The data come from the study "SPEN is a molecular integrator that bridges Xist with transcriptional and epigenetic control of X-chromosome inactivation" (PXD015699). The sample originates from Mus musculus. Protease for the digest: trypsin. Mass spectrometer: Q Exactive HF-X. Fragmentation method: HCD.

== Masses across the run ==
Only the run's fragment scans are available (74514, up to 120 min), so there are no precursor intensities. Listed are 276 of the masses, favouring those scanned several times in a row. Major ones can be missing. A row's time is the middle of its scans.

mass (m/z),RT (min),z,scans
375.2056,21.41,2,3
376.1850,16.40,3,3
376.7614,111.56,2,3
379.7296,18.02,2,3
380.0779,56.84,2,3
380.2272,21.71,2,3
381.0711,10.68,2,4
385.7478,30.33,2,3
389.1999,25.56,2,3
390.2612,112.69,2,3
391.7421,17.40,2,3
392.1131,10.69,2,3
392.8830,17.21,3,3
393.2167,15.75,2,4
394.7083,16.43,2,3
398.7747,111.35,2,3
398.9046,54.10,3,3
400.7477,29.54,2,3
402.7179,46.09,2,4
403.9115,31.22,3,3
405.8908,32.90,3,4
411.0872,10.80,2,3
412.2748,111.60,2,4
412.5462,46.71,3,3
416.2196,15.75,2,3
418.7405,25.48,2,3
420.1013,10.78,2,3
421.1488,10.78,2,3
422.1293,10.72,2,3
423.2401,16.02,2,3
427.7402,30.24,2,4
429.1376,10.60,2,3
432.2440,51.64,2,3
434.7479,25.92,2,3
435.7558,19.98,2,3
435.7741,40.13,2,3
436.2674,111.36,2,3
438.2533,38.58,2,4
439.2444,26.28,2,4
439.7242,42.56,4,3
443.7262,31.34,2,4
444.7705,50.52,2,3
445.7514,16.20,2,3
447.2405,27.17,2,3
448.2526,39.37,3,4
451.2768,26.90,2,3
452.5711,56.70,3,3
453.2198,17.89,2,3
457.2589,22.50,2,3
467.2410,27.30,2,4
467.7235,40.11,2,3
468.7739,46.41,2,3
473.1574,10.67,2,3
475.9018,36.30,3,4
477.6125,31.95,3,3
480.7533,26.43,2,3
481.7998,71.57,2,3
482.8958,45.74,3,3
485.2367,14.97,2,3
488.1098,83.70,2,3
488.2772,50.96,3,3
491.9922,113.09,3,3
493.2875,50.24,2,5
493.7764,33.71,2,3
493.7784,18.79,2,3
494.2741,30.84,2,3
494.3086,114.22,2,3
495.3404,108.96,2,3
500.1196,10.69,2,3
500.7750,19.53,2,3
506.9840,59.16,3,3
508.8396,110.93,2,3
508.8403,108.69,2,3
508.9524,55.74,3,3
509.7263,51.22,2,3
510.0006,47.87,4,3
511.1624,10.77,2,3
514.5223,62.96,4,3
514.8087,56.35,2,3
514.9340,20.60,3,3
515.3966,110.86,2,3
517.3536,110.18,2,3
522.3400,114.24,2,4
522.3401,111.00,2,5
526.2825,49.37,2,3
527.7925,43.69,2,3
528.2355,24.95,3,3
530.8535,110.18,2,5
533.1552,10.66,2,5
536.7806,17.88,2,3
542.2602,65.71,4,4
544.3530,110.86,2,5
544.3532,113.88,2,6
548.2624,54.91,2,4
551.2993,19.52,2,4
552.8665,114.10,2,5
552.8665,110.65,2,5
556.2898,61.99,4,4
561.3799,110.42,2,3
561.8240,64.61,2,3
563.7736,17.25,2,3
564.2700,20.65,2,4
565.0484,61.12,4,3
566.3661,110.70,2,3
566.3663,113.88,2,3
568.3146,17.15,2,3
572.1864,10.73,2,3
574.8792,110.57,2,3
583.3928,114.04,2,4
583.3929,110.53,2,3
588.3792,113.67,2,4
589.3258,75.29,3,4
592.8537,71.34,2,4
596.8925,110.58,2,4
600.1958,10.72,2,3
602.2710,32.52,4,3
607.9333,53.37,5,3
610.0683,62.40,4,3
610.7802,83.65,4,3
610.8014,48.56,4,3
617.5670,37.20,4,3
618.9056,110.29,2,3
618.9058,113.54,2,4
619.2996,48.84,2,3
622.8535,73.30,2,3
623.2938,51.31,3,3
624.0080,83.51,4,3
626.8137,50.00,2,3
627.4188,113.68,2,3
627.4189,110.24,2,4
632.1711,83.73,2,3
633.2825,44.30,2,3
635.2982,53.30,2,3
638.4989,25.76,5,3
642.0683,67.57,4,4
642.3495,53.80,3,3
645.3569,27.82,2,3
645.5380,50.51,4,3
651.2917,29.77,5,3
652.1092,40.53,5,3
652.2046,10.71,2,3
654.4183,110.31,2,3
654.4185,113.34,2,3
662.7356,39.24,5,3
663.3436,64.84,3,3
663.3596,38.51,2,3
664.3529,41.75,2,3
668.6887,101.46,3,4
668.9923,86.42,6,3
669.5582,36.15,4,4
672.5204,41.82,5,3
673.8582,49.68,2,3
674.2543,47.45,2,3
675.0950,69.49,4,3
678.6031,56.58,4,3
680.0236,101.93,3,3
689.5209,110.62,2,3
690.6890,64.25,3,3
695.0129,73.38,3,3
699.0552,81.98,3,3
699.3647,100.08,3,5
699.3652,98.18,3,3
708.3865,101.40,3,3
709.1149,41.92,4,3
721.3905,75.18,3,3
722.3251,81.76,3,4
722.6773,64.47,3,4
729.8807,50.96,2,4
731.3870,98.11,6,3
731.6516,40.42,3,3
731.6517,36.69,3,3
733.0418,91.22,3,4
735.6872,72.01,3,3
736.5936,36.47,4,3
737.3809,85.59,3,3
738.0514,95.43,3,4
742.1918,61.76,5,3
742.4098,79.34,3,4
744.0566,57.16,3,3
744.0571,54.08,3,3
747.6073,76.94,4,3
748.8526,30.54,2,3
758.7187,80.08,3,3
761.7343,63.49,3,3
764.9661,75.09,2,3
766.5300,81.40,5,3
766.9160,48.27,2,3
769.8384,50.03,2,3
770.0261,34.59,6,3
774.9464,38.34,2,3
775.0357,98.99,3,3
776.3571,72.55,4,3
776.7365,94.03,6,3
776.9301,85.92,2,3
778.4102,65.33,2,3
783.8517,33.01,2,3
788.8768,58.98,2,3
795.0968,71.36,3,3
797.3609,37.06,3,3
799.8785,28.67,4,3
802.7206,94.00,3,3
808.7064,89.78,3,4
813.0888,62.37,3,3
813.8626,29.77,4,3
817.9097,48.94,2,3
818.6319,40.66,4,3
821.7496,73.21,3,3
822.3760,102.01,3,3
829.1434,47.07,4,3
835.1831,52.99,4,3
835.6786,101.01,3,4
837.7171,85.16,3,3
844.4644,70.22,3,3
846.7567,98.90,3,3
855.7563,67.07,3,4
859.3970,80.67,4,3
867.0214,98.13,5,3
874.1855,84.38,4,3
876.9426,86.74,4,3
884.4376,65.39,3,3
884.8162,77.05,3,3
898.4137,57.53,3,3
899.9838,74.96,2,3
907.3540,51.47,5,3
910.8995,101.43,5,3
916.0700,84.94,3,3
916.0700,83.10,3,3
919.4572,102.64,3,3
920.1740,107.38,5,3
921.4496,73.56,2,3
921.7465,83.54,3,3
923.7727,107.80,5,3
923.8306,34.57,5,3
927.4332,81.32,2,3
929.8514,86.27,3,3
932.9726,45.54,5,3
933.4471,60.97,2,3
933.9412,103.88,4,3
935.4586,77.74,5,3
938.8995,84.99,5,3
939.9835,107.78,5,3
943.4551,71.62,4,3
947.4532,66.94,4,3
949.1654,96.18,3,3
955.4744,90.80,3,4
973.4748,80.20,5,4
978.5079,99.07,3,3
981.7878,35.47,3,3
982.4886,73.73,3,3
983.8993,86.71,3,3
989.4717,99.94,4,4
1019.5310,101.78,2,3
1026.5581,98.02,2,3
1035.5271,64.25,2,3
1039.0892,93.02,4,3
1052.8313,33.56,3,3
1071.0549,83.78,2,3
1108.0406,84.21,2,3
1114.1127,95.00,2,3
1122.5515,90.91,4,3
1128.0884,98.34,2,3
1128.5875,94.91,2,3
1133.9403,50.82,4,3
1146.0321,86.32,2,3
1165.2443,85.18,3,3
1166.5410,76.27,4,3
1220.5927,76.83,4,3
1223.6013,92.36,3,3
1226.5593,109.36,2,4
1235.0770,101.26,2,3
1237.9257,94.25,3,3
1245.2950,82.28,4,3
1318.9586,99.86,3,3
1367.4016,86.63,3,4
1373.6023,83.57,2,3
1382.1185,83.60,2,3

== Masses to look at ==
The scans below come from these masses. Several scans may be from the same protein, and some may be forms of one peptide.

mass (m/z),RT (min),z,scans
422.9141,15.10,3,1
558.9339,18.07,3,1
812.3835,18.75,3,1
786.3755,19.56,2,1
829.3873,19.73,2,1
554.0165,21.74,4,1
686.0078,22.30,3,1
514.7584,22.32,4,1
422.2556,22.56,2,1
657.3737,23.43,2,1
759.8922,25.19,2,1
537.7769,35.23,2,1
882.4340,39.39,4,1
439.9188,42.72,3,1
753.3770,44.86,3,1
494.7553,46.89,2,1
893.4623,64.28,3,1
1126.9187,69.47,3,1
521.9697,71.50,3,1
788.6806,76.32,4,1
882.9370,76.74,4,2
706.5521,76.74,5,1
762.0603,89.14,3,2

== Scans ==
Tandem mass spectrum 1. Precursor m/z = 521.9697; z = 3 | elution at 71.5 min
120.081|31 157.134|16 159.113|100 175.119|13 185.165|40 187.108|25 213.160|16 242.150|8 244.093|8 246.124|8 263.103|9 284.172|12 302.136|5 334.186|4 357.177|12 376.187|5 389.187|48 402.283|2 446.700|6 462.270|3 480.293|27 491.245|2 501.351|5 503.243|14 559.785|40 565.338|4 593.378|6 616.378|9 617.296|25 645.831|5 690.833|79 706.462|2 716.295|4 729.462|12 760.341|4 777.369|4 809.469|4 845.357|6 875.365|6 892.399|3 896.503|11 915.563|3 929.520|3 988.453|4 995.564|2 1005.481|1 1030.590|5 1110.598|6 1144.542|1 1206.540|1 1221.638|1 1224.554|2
Top candidate: VIIQDVSCLLPVHK
Chance of being right: 99%
Other candidates: none
Protein: GATOR2 complex protein WDR59 (Wdr59, Q8C0M0)
Peaks accounted for: a2 (185.165); b2 (213.160); y2 (284.172); y4 (480.293); y5 (593.378); y6 (706.462); y7 (809.469); y8 (896.503); y9 (995.564); y10 (1110.598); y11-NH3 (1221.638)
Further peaks fit a co-eluting peptide: GHYTEGAELVDSVLDVVRK/4 at m/z 522.53, with y3 (402.283); y4 (501.351); y5 (616.378); y6 (729.462); y8 (915.563); y9 (1030.590)

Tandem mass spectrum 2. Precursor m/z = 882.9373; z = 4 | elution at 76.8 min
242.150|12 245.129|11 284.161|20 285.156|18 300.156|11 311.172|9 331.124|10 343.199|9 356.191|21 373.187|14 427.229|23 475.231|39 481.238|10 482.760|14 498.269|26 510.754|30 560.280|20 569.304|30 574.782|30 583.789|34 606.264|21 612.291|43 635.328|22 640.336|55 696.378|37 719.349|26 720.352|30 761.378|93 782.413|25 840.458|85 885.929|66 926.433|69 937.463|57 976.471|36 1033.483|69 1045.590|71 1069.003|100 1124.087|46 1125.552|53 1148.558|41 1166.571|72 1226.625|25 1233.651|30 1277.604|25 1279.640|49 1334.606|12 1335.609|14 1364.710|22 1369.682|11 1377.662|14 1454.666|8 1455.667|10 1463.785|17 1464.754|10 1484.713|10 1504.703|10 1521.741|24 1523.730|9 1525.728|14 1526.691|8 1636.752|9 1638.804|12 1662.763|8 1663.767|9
Top candidate: ITHEVDELTQIIADVSQDPTLPRTEDHPCQK
Chance of being right: 90%
Other candidates: none
Protein: DNA-directed RNA polymerase II subunit RPB9 (Polr2i, P60898)
Peaks accounted for: internal QI (242.150); internal IAD (300.156); internal SQD (331.124); internal LTQ (343.199); y4 (475.231); b4 (481.238); b9-H2O++ (510.754); b10-H2O++ (574.782); b10++ (583.789); y5 (612.291); b11++ (640.336); y13++ (761.378); y16++ (926.433); b8 (937.463); y18++ (1033.483); y19++ (1069.003); y20++ (1125.552); b10-H2O (1148.558); b10 (1166.571); b11 (1279.640); b13 (1463.785); y13-NH3 (1504.703); y13 (1521.741); y14 (1636.752)

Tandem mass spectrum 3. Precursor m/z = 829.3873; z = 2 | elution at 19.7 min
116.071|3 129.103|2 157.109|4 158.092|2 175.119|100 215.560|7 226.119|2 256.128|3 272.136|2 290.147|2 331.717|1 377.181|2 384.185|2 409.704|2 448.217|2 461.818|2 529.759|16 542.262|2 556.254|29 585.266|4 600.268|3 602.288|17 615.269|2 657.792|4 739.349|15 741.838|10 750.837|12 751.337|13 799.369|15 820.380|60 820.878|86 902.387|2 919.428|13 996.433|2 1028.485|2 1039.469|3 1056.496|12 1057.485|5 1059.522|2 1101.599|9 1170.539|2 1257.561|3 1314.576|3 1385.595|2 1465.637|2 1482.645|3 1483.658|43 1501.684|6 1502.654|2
Top candidate: TGPAGSEYRHPGASDR
Chance of being right: 99%
Other candidates: none
Protein: Pleiotropic regulator 1 (Plrg1, Q922V4)
Peaks accounted for: y1-H2O (157.109); y1-NH3 (158.092); y1 (175.119); internal GPA (226.119); b3 (256.128); y2-H2O (272.136); y2 (290.147); y3 (377.181); b5 (384.185); y4 (448.217); y9++ (529.759); y6-NH3 (585.266); b7 (600.268); y6 (602.288); y12-NH3++ (657.792); y7 (739.349); y14-NH3++ (741.838); precursor-H2O++ (820.380); precursor-NH3++ (820.878); b9-NH3 (902.387); b9 (919.428); a10 (1028.485); b10-NH3 (1039.469); b10 (1056.496); y10-NH3 (1170.539); y11-NH3 (1257.561); y12-NH3 (1314.576); y13-NH3 (1385.595); b15-H2O (1465.637); y14-NH3 (1482.645); b15 (1483.658)

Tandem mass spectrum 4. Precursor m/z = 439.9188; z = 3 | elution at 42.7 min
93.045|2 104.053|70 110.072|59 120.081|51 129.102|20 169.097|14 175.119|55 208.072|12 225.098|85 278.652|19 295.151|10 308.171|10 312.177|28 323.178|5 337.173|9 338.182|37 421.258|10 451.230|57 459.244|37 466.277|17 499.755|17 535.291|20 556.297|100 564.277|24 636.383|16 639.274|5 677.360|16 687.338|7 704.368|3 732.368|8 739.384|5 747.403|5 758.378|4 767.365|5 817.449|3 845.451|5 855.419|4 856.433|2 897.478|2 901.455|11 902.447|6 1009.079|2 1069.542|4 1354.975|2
Top candidate: HGLINFGIYKR
Chance of being right: 98%
Other candidates: none
Protein: Lysine-specific histone demethylase 1A (Kdm1a, Q6ZQ88)
Peaks accounted for: immonium H (110.072); immonium F (120.081); y1 (175.119); b3 (308.171); b4 (421.258); y3 (466.277); b9-NH3++ (499.755); b5 (535.291); y5 (636.383); b7 (739.384); y7 (897.478)
Further peaks fit a co-eluting peptide: SHLPTHLDPAMPFHR/4 at m/z 439.72, with b2 (225.098); y2 (312.177); b3 (338.182); y3 (459.244); y4 (556.297); y5 (687.338); y6 (758.378); b8 (901.455); b10 (1069.542)

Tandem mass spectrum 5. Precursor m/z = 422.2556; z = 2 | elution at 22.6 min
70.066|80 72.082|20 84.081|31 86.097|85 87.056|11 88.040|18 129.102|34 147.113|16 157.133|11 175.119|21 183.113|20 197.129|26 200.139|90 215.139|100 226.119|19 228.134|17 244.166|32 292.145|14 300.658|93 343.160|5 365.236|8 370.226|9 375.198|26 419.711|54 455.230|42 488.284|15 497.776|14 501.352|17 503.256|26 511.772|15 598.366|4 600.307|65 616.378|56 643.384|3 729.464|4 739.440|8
Top candidate: NLDVVRK
Chance of being right: 95%
Other candidates: none
Protein: RNA-binding protein 42 (Rbm42, Q91V81)
Peaks accounted for: immonium V (72.082); immonium K-NH3 (84.081); immonium L/I (86.097); a1 (87.056); immonium D (88.040); y1-H2O (129.102); y1 (147.113); a2 (200.139); b2 (228.134); b3 (343.160); y6++ (365.236); y4 (501.352); y5-H2O (598.366); y5 (616.378); y6 (729.464)

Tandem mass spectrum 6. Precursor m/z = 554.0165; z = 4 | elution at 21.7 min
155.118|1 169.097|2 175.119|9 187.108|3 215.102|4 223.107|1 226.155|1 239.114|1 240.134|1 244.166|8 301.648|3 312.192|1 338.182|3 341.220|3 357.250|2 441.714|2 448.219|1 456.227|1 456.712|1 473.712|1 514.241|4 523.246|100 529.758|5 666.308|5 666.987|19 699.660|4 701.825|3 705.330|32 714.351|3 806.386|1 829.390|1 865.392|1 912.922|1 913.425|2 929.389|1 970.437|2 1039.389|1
Compared with scan 3, the neutral mass is about 555.28 Da heavier. Recurring here: that scan's y1, y4 and y9++.
Top candidate: VDANRTGPAGSEYRHPGASDR
Chance of being right: 99%
Other candidates: none
Protein: Pleiotropic regulator 1 (Plrg1, Q922V4)
Peaks accounted for: y1 (175.119); a2 (187.108); b2 (215.102); y6++ (301.648); y4 (448.219); y9++ (529.758); y12++ (666.308); y19+++ (666.987); y13++ (701.825); y20+++ (705.330); b7 (714.351); b15++ (806.386); y16++ (829.390)

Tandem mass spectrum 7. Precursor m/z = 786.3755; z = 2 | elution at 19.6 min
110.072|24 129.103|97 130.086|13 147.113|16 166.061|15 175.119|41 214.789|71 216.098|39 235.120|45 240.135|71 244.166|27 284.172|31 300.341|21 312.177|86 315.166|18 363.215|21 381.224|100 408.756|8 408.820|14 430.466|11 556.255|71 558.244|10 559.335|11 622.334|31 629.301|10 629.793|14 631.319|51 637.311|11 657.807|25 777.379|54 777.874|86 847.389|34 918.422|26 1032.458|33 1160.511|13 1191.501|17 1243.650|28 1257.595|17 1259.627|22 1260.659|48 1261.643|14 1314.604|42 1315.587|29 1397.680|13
Top candidate: EKGPQNATDSYPHK
Chance of being right: 99%
Other candidates: none
Protein: Pleiotropic regulator 1 (Plrg1, Q922V4)
Peaks accounted for: immonium H (110.072); y1-H2O (129.103); y1-NH3 (130.086); y1 (147.113); internal PH (235.120); b2-H2O (240.135); y2 (284.172); b3 (315.166); y3-H2O (363.215); y3 (381.224); y11++ (629.301); y5 (631.319); y12++ (657.807); precursor-H2O++ (777.379); precursor-NH3++ (777.874); y7 (847.389); y8 (918.422); y9 (1032.458); y10 (1160.511); y11 (1257.595); y12 (1314.604)

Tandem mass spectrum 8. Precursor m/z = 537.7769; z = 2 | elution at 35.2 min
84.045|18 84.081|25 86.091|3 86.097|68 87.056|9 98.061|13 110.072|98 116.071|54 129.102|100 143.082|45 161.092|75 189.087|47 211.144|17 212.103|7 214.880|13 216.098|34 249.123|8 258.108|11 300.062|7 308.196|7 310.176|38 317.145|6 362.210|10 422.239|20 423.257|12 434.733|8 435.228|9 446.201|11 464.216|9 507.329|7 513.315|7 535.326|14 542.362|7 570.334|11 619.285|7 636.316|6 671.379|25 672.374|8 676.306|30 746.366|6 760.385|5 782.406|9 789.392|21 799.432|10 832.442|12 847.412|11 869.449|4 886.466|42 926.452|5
Top candidate: STSQTFIYK
Chance of being right: 99%
Other candidates: none
Protein: Lysine-specific histone demethylase 1A (Kdm1a, Q6ZQ88)
Peaks accounted for: immonium Q-NH3 (84.045); immonium K-NH3 (84.081); immonium L/I (86.097); y1-H2O (129.102); a2 (161.092); b2 (189.087); b3-H2O (258.108); y2 (310.176); internal TSQ (317.145); internal TFI (362.210); y3 (423.257); y7-H2O++ (434.733); y7-NH3++ (435.228); internal SQTF (464.216); y4 (570.334); y5 (671.379); y6-NH3 (782.406); y6 (799.432); y7-NH3 (869.449); y7 (886.466)

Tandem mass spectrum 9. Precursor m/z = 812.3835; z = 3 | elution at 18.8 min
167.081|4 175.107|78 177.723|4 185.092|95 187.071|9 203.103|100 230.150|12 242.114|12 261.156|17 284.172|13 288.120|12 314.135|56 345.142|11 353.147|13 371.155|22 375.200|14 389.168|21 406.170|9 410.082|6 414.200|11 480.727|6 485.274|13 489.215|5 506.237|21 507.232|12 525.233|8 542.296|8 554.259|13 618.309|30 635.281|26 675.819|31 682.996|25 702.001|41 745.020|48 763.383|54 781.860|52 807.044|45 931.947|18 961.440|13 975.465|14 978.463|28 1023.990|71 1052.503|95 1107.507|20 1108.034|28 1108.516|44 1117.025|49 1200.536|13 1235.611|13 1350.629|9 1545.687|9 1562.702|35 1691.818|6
Top candidate: TTEGPSATKPDDKEQSKEMNNK
Chance of being right: 99%
Other candidates: none
Protein: Microtubule-associated protein 6 (Map6, Q7TSJ2)
Peaks accounted for: a2 (175.107); b2-H2O (185.092); internal EG (187.071); b2 (203.103); internal TK (230.150); internal GPS (242.114); y2 (261.156); internal TEG (288.120); b3-H2O (314.135); internal EQS (345.142); b4-H2O (371.155); y3 (375.200); b4 (389.168); y8-H2O++ (480.727); internal PSATK (485.274); y4-NH3 (489.215); y4 (506.237); y9++ (554.259); y10++ (618.309); y5 (635.281); y11++ (675.819); y19+++ (702.001); y20+++ (745.020); y6 (763.383); y13++ (781.860); y16++ (931.947); y8-NH3 (961.440); y17++ (975.465); y8 (978.463); y18++ (1023.990); y19++ (1052.503); y9 (1107.507); y20-NH3++ (1108.516); y20++ (1117.025); b12 (1200.536); y10 (1235.611); y11 (1350.629); y13-NH3 (1545.687); y13 (1562.702)

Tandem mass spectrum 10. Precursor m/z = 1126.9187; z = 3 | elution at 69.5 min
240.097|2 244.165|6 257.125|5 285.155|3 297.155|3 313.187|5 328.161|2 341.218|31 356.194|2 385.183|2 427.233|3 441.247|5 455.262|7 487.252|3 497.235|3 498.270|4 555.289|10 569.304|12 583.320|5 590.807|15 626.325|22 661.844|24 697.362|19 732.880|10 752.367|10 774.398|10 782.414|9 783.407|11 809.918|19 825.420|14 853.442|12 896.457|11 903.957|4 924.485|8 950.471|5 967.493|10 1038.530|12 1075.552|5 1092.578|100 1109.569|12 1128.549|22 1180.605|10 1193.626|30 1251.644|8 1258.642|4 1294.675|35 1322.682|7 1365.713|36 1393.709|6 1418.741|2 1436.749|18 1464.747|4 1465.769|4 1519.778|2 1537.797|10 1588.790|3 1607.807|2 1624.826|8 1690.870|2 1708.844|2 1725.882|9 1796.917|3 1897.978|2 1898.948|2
Top candidate: QVILSHM[Oxidation]AVANALTRFLTIFPNNMM[Oxidation]AFAPK
Chance of being right: 45%
Other candidates: QVILSHM[Oxidation]AVANALTRFLTIFPNNM[Oxidation]MAFAPK, 40%
These differ only in where the modification sits.
Protein: Vomeronasal type-1 receptor (Vmn1r149, E9PWL6)
Peaks accounted for, taking the likeliest candidate: y2 (244.165); b3 (341.218); b9++ (498.270); b11++ (590.807); b12++ (626.325); b7 (825.420); b8 (896.457); b11 (1180.605); b12 (1251.644); b14 (1465.769); y27++ (1519.778); b29-H2O++ (1607.807)

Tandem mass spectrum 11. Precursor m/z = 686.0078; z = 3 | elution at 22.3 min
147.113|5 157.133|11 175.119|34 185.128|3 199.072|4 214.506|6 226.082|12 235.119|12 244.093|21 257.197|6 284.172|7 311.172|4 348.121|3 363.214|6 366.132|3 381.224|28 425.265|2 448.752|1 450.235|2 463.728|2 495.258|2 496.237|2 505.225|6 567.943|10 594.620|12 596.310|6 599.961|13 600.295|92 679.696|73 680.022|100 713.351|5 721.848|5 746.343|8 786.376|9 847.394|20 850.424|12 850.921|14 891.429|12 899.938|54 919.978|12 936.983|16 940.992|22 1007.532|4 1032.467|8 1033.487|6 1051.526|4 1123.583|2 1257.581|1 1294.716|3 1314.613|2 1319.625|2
Relative to scan 7, the neutral mass is about 484.27 Da heavier. Shared peaks include scan 7's y1, y2, y3, y7, y9, y11 and y12.
Top candidate: ENLKEKGPQNATDSYPHK
Chance of being right: 99%
Other candidates: none
Protein: Pleiotropic regulator 1 (Plrg1, Q922V4)
Peaks accounted for: y1 (147.113); b2-H2O (226.082); b2 (244.093); y2 (284.172); internal DSY-H2O (348.121); y3-H2O (363.214); internal DSY (366.132); y3 (381.224); b5-H2O (596.310); b13++ (713.351); y13++ (721.848); y6 (746.343); y14++ (786.376); y7 (847.394); y15++ (850.424); y15++ isotope (850.921); y9 (1032.467); y11 (1257.581); y12 (1314.613)

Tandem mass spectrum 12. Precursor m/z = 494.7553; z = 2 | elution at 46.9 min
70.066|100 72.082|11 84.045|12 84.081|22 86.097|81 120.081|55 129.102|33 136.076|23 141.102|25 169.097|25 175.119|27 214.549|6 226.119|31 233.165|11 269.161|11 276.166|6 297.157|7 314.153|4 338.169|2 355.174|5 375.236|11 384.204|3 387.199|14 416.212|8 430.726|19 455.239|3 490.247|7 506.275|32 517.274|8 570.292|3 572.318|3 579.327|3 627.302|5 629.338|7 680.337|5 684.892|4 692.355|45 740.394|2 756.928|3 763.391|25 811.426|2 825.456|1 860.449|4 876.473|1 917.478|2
Top candidate: AGPAWMVTR
Chance of being right: 99%
Other candidates: none
Protein: Microtubule-associated protein 6 (Map6, Q7TSJ2)
Peaks accounted for: immonium P (70.066); immonium V (72.082); internal PA-CO (141.102); internal PA (169.097); y1 (175.119); b3 (226.119); a4 (269.161); y2 (276.166); b4 (297.157); y5-NH3++ (338.169); internal PAW (355.174); y3 (375.236); y7++ (430.726); y4 (506.275); y5 (692.355); y6 (763.391); y7 (860.449)
Further peaks fit a co-eluting peptide: KSAEPGPQAPRPLDPLALHSMPR/5 at m/z 493.87, with b4 (416.212); y4 (490.247); b6 (570.292); y5 (627.302); y7 (811.426)

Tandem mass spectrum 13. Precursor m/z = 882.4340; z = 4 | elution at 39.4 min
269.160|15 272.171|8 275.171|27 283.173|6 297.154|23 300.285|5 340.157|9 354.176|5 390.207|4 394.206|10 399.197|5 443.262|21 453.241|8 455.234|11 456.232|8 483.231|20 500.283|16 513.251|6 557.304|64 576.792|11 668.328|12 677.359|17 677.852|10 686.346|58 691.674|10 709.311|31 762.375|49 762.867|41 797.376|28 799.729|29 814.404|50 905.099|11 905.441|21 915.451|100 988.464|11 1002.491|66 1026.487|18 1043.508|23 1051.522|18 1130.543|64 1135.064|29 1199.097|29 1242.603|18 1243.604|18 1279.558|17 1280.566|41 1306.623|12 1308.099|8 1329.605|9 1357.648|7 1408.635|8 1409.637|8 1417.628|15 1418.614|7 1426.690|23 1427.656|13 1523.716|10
Top candidate: AGPAWMVTRNEGHEEKPLPPAQSQTQEGGPAAGK
Chance of being right: 90%
Other candidates: none
Protein: Microtubule-associated protein 6 (Map6, Q7TSJ2)
Peaks accounted for: a4 (269.160); y3 (275.171); b4 (297.154); internal PPAQ (394.206); y9-NH3++ (399.197); y5 (443.262); b5 (483.231); y6 (500.283); y11-H2O++ (513.251); y7 (557.304); y8-H2O (668.328); y8 (686.346); y16++ (762.375); y9-NH3 (797.376); b22+++ (799.729); b25+++ (905.099); b25+++ isotope (905.441); y10 (915.451); b18++ (1002.491); y11-NH3 (1026.487); y11 (1043.508); y21-H2O++ (1051.522); y12 (1130.543); b21++ (1135.064); b22++ (1199.097); b23++ (1242.603); b24++ (1306.623); y15 (1426.690)

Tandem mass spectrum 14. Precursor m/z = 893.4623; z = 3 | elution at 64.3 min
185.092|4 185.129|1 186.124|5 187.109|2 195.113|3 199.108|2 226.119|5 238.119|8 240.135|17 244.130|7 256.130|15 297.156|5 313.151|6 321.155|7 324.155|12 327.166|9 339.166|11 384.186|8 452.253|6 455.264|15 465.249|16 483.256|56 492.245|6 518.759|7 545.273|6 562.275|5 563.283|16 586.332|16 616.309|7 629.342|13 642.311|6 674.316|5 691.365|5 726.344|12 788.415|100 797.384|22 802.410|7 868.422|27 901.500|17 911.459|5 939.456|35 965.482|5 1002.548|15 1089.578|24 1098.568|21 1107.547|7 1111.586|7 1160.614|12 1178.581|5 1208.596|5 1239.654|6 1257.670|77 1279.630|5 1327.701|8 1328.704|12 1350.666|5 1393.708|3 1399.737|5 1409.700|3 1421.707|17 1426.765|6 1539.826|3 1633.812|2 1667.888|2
Top candidate: GVSPAAPPEPAAYAAAPASTLPSQTVEK
Chance of being right: 90%
Other candidates: none
Protein: Zinc finger protein 296 (Znf296, E9Q6W4)
Peaks accounted for: internal SP (185.092); internal VS (187.109); internal PP (195.113); b3-H2O (226.119); internal SPA-H2O (238.119); internal PAA (240.135); b3 (244.130); internal SPA (256.130); internal PSQ (313.151); internal PPE (324.155); internal SPAA (327.166); a6 (455.264); b6-H2O (465.249); b6 (483.256); internal PPEPA (492.245); internal PAAYAA (545.273); internal PAAPPE (563.283); y12++ (629.342); internal PSQTVE (642.311); y6 (691.365); y7 (788.415); y8 (901.500); y9 (1002.548); y10 (1089.578); y22++ (1098.568); y11 (1160.614); b13 (1208.596); y12-H2O (1239.654); y12 (1257.670); b14 (1279.630); y13 (1328.704); b15 (1350.666); a16 (1393.708); y14 (1399.737); b16 (1421.707)

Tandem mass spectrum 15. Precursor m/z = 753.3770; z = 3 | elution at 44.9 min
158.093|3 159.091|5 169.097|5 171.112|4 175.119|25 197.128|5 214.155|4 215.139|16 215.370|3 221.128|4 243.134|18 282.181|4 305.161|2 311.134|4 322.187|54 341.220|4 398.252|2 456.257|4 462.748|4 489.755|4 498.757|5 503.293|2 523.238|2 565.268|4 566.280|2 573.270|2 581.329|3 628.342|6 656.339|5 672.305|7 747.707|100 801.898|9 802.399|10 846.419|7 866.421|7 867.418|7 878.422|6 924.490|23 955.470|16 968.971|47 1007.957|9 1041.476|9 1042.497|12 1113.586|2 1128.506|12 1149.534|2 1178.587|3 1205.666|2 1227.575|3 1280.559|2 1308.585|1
Top candidate: QIREEVASTVSSSYRNEFR
Chance of being right: 90%
Other candidates: none
Protein: Microtubule-associated protein 6 (Map6, Q7TSJ2)
Peaks accounted for: y1-NH3 (158.093); internal VA (171.112); y1 (175.119); a2 (214.155); y2-NH3 (305.161); y2 (322.187); b3 (398.252); b9-H2O++ (498.757); y4 (565.268); y9++ (573.270); a5 (628.342); b5 (656.339); precursor-NH3+++ (747.707); y14++ (801.898); y14++ isotope (802.399); y15++ (866.421); y6-NH3 (867.418); b17++ (968.971); y8-NH3 (1041.476); b18++ (1042.497); b10 (1113.586); y9-NH3 (1128.506); y10-NH3 (1227.575)

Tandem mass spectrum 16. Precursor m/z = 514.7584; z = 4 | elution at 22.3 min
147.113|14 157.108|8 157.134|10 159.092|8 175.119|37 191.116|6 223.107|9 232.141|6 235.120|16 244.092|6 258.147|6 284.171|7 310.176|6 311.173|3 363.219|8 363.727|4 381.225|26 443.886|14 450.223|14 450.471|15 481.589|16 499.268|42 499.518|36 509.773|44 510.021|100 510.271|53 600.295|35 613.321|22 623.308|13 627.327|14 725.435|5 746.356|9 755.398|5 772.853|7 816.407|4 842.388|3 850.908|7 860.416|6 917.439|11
The same neutral mass as scan 11, in a different charge state and at about the same time. Shared peaks include that scan's b2, y1, y2 and y3.
Top candidate: ENLKEKGPQNATDSYPHK
Chance of being right: 90%
Other candidates: none
Protein: Pleiotropic regulator 1 (Plrg1, Q922V4)
Peaks accounted for: y1 (147.113); y3++ (191.116); b2 (244.092); y2 (284.171); y3 (381.225)

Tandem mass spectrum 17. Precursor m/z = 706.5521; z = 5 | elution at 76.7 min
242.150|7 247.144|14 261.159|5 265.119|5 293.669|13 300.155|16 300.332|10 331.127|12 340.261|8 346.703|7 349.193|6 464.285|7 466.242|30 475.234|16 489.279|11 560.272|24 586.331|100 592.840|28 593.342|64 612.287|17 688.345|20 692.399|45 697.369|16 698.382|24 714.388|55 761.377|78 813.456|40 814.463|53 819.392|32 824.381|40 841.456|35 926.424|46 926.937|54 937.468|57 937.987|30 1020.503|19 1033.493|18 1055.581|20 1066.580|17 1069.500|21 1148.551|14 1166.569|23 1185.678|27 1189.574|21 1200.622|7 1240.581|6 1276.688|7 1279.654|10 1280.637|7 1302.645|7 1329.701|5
Same neutral mass as scan 2, at another charge and at about the same time. Recurring here: that scan's b8, b10, b11, y4, y5, y13++, y16++ and y18++.
Top candidate: ITHEVDELTQIIADVSQDPTLPRTEDHPCQK
Chance of being right: 90%
Other candidates: none
Protein: DNA-directed RNA polymerase II subunit RPB9 (Polr2i, P60898)
Peaks accounted for: internal IAD (300.155); internal SQD (331.127); y4 (475.234); y5 (612.287); y13++ (761.377); b7 (824.381); y16++ (926.424); b8 (937.468); b17-H2O++ (937.987); b9-H2O (1020.503); y18++ (1033.493); b10-H2O (1148.551); b10 (1166.569); b11 (1279.654)

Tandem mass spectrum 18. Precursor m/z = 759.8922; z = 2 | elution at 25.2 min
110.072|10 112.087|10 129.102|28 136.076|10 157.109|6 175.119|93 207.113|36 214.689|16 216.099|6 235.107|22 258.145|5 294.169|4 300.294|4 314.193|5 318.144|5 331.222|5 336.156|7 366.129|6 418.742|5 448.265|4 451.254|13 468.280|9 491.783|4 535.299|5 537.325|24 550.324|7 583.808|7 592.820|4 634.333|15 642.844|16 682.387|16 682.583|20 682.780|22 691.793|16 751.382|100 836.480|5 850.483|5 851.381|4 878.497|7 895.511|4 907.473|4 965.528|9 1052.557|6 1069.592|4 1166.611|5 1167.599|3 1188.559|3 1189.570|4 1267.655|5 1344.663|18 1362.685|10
Top candidate: SFTNSSNLTVHRR
Chance of being right: 99%
Other candidates: none
Protein: Zinc finger protein 296 (Znf296, E9Q6W4)
Peaks accounted for: immonium H (110.072); immonium R-NH3 (112.087); y1-H2O (157.109); y1 (175.119); a2 (207.113); internal TN (216.099); b2 (235.107); internal HR (294.169); y2-NH3 (314.193); b3-H2O (318.144); y2 (331.222); b3 (336.156); y7++ (448.265); y3-NH3 (451.254); y3 (468.280); y8++ (491.783); y9++ (535.299); y4-NH3 (550.324); y10-NH3++ (583.808); y11-NH3++ (634.333); y11++ (642.844); precursor-NH3++ (751.382); b8 (851.381); y7-NH3 (878.497); y7 (895.511); y8-NH3 (965.528); y9-NH3 (1052.557); y9 (1069.592); y10-NH3 (1166.611); b11 (1188.559); b11 isotope (1189.570); y11-NH3 (1267.655); b12 (1344.663)

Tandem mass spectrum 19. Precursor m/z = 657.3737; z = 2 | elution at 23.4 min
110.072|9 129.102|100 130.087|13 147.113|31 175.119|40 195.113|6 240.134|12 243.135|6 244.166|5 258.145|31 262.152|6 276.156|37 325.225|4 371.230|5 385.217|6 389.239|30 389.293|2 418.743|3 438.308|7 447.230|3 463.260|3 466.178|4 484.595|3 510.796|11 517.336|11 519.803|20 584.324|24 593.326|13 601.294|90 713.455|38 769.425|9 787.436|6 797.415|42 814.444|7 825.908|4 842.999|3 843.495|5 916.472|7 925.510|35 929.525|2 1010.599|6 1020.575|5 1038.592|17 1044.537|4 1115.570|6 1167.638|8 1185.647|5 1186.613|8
Top candidate: VERTDPVKIEK
Chance of being right: 99%
Other candidates: none
Protein: Zinc finger protein 296 (Znf296, E9Q6W4)
Peaks accounted for: y1-H2O (129.102); y1-NH3 (130.087); y1 (147.113); internal IE (243.135); y2-H2O (258.145); y2 (276.156); internal PVK (325.225); y3-H2O (371.230); b3 (385.217); y3 (389.239); internal PVKI (438.308); b8++ (463.260); b9-H2O++ (510.796); y4 (517.336); b9++ (519.803); b10++ (584.324); b5 (601.294); y6 (713.455); a7 (769.425); b7 (797.415); b8 (925.510); y8 (929.525); a9 (1010.599); b9-H2O (1020.575); b9 (1038.592); b10 (1167.638)

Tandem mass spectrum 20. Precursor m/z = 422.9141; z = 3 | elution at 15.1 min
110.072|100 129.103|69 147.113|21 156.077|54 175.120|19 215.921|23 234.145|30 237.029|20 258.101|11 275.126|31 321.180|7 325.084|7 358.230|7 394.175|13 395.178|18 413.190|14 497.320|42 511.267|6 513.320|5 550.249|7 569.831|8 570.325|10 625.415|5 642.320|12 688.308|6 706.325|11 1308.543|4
Top candidate: KTSTSHKPPRK
Chance of being right: 90%
Other candidates: none
Protein: Microtubule-associated protein 6 (Map6, Q7TSJ2)
Peaks accounted for: immonium H (110.072); y1-H2O (129.103); y1 (147.113); y4 (497.320); y5 (625.415); b6 (642.320)

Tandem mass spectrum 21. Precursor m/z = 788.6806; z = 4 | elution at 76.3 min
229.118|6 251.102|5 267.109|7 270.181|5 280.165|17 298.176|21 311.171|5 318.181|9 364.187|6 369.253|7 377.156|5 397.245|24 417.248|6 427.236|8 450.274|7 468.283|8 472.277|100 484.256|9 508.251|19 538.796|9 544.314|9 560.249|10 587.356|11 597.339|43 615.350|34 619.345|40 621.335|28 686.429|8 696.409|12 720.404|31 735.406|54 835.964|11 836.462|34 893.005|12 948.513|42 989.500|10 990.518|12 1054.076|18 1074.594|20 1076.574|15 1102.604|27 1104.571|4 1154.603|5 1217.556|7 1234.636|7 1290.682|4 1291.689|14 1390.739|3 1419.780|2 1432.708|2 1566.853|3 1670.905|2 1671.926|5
Top candidate: HEQILVLDPPSDLKFKGPFTDVVTTNLK
Chance of being right: 90%
Other candidates: none
Protein: Vesicle-associated membrane protein-associated protein A (Vapa, Q9WV55)
Peaks accounted for: b2 (267.109); b5++ (311.171); b3-H2O (377.156); b7++ (417.248); b4 (508.251); b5 (621.335); b6 (720.404); y20+++ (735.406); b8 (948.513); y19++ (1054.076); y20++ (1102.604); y12 (1291.689); y13 (1419.780); y14 (1566.853)

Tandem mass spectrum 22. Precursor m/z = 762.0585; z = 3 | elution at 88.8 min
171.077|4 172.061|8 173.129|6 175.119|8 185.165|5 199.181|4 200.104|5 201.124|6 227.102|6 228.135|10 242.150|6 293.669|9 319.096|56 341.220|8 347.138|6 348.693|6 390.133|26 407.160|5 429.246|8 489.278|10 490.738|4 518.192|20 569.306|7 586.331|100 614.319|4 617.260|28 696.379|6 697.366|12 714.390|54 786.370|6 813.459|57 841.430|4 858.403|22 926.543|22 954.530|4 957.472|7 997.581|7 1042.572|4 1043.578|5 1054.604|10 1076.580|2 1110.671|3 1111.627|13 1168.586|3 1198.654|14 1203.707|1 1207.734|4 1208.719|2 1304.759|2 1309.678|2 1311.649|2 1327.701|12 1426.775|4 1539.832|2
Top candidate: none found

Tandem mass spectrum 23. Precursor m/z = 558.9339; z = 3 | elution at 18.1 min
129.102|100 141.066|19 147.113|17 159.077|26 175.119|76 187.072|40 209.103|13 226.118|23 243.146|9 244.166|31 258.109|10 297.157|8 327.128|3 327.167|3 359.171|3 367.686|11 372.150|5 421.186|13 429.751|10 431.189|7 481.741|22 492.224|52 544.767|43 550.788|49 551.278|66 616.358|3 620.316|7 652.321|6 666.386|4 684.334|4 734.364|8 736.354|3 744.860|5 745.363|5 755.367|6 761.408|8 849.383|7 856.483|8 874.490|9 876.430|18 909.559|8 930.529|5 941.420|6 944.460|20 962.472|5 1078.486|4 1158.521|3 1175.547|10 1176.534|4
Top candidate: GEANKPSAADNKAMDR
Chance of being right: 99%
Other candidates: none
Protein: Microtubule-associated protein 6 (Map6, Q7TSJ2)
Peaks accounted for: a2 (159.077); y1 (175.119); b2 (187.072); b3 (258.109); internal PSAA (327.167); y6-NH3++ (359.171); y6++ (367.686); b4 (372.150); y3 (421.186); y4 (492.224); y5 (620.316); y12++ (652.321); b7 (684.334); y6 (734.364); y14-NH3++ (736.354); y14++ (744.860); y14++ isotope (745.363); b8 (755.367); y7 (849.383); b10 (941.420); y10 (1078.486); y11-NH3 (1158.521); y11 (1175.547)

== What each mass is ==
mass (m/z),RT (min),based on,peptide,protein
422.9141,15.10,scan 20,KTSTSHKPPRK,Map6
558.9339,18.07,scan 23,GEANKPSAADNKAMDR,Map6
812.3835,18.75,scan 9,TTEGPSATKPDDKEQSKEMNNK,Map6
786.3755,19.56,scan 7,EKGPQNATDSYPHK,Plrg1
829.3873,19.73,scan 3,TGPAGSEYRHPGASDR,Plrg1
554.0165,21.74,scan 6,VDANRTGPAGSEYRHPGASDR,Plrg1
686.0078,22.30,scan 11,ENLKEKGPQNATDSYPHK,Plrg1
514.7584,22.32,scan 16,ENLKEKGPQNATDSYPHK,Plrg1
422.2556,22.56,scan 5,NLDVVRK,Rbm42
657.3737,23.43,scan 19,VERTDPVKIEK,Znf296
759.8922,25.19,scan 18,SFTNSSNLTVHRR,Znf296
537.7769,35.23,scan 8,STSQTFIYK,Kdm1a
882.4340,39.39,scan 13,AGPAWMVTRNEGHEEKPLPPAQSQTQEGGPAAGK,Map6
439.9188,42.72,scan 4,HGLINFGIYKR,Kdm1a
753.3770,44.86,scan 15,QIREEVASTVSSSYRNEFR,Map6
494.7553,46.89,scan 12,AGPAWMVTR,Map6
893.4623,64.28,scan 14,GVSPAAPPEPAAYAAAPASTLPSQTVEK,Znf296
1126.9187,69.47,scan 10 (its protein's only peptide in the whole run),QVILSHM[Oxidation]AVANALTRFLTIFPNNMM[Oxidation]AFAPK (site uncertain),Vmn1r149 (rests on one peptide)
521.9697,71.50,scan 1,VIIQDVSCLLPVHK,Wdr59
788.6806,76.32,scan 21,HEQILVLDPPSDLKFKGPFTDVVTTNLK,Vapa
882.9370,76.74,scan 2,ITHEVDELTQIIADVSQDPTLPRTEDHPCQK,Polr2i
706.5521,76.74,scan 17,ITHEVDELTQIIADVSQDPTLPRTEDHPCQK,Polr2i
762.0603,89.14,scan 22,no label,-

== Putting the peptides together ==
- Scans 3, 6, 7, 11 and 16: 4 peptides of Pleiotropic regulator 1 (Plrg1, Q922V4). These scans cover residues 63-80 and 136-156 of its 513 residues.
- Scans 4 and 8: 2 peptides of Lysine-specific histone demethylase 1A (Kdm1a, Q6ZQ88). These scans cover residues 260-270 and 610-618 of its 853 residues.
- Scans 9, 12, 13, 15, 20 and 23: 6 peptides of Microtubule-associated protein 6 (Map6, Q7TSJ2). These scans cover residues 239-272, 417-435, 471-486, 515-525 and 541-562 of its 906 residues.
- Scans 14, 18 and 19: 3 peptides of Zinc finger protein 296 (Znf296, E9Q6W4). These scans cover residues 278-305, 339-349 and 368-380 of its 445 residues.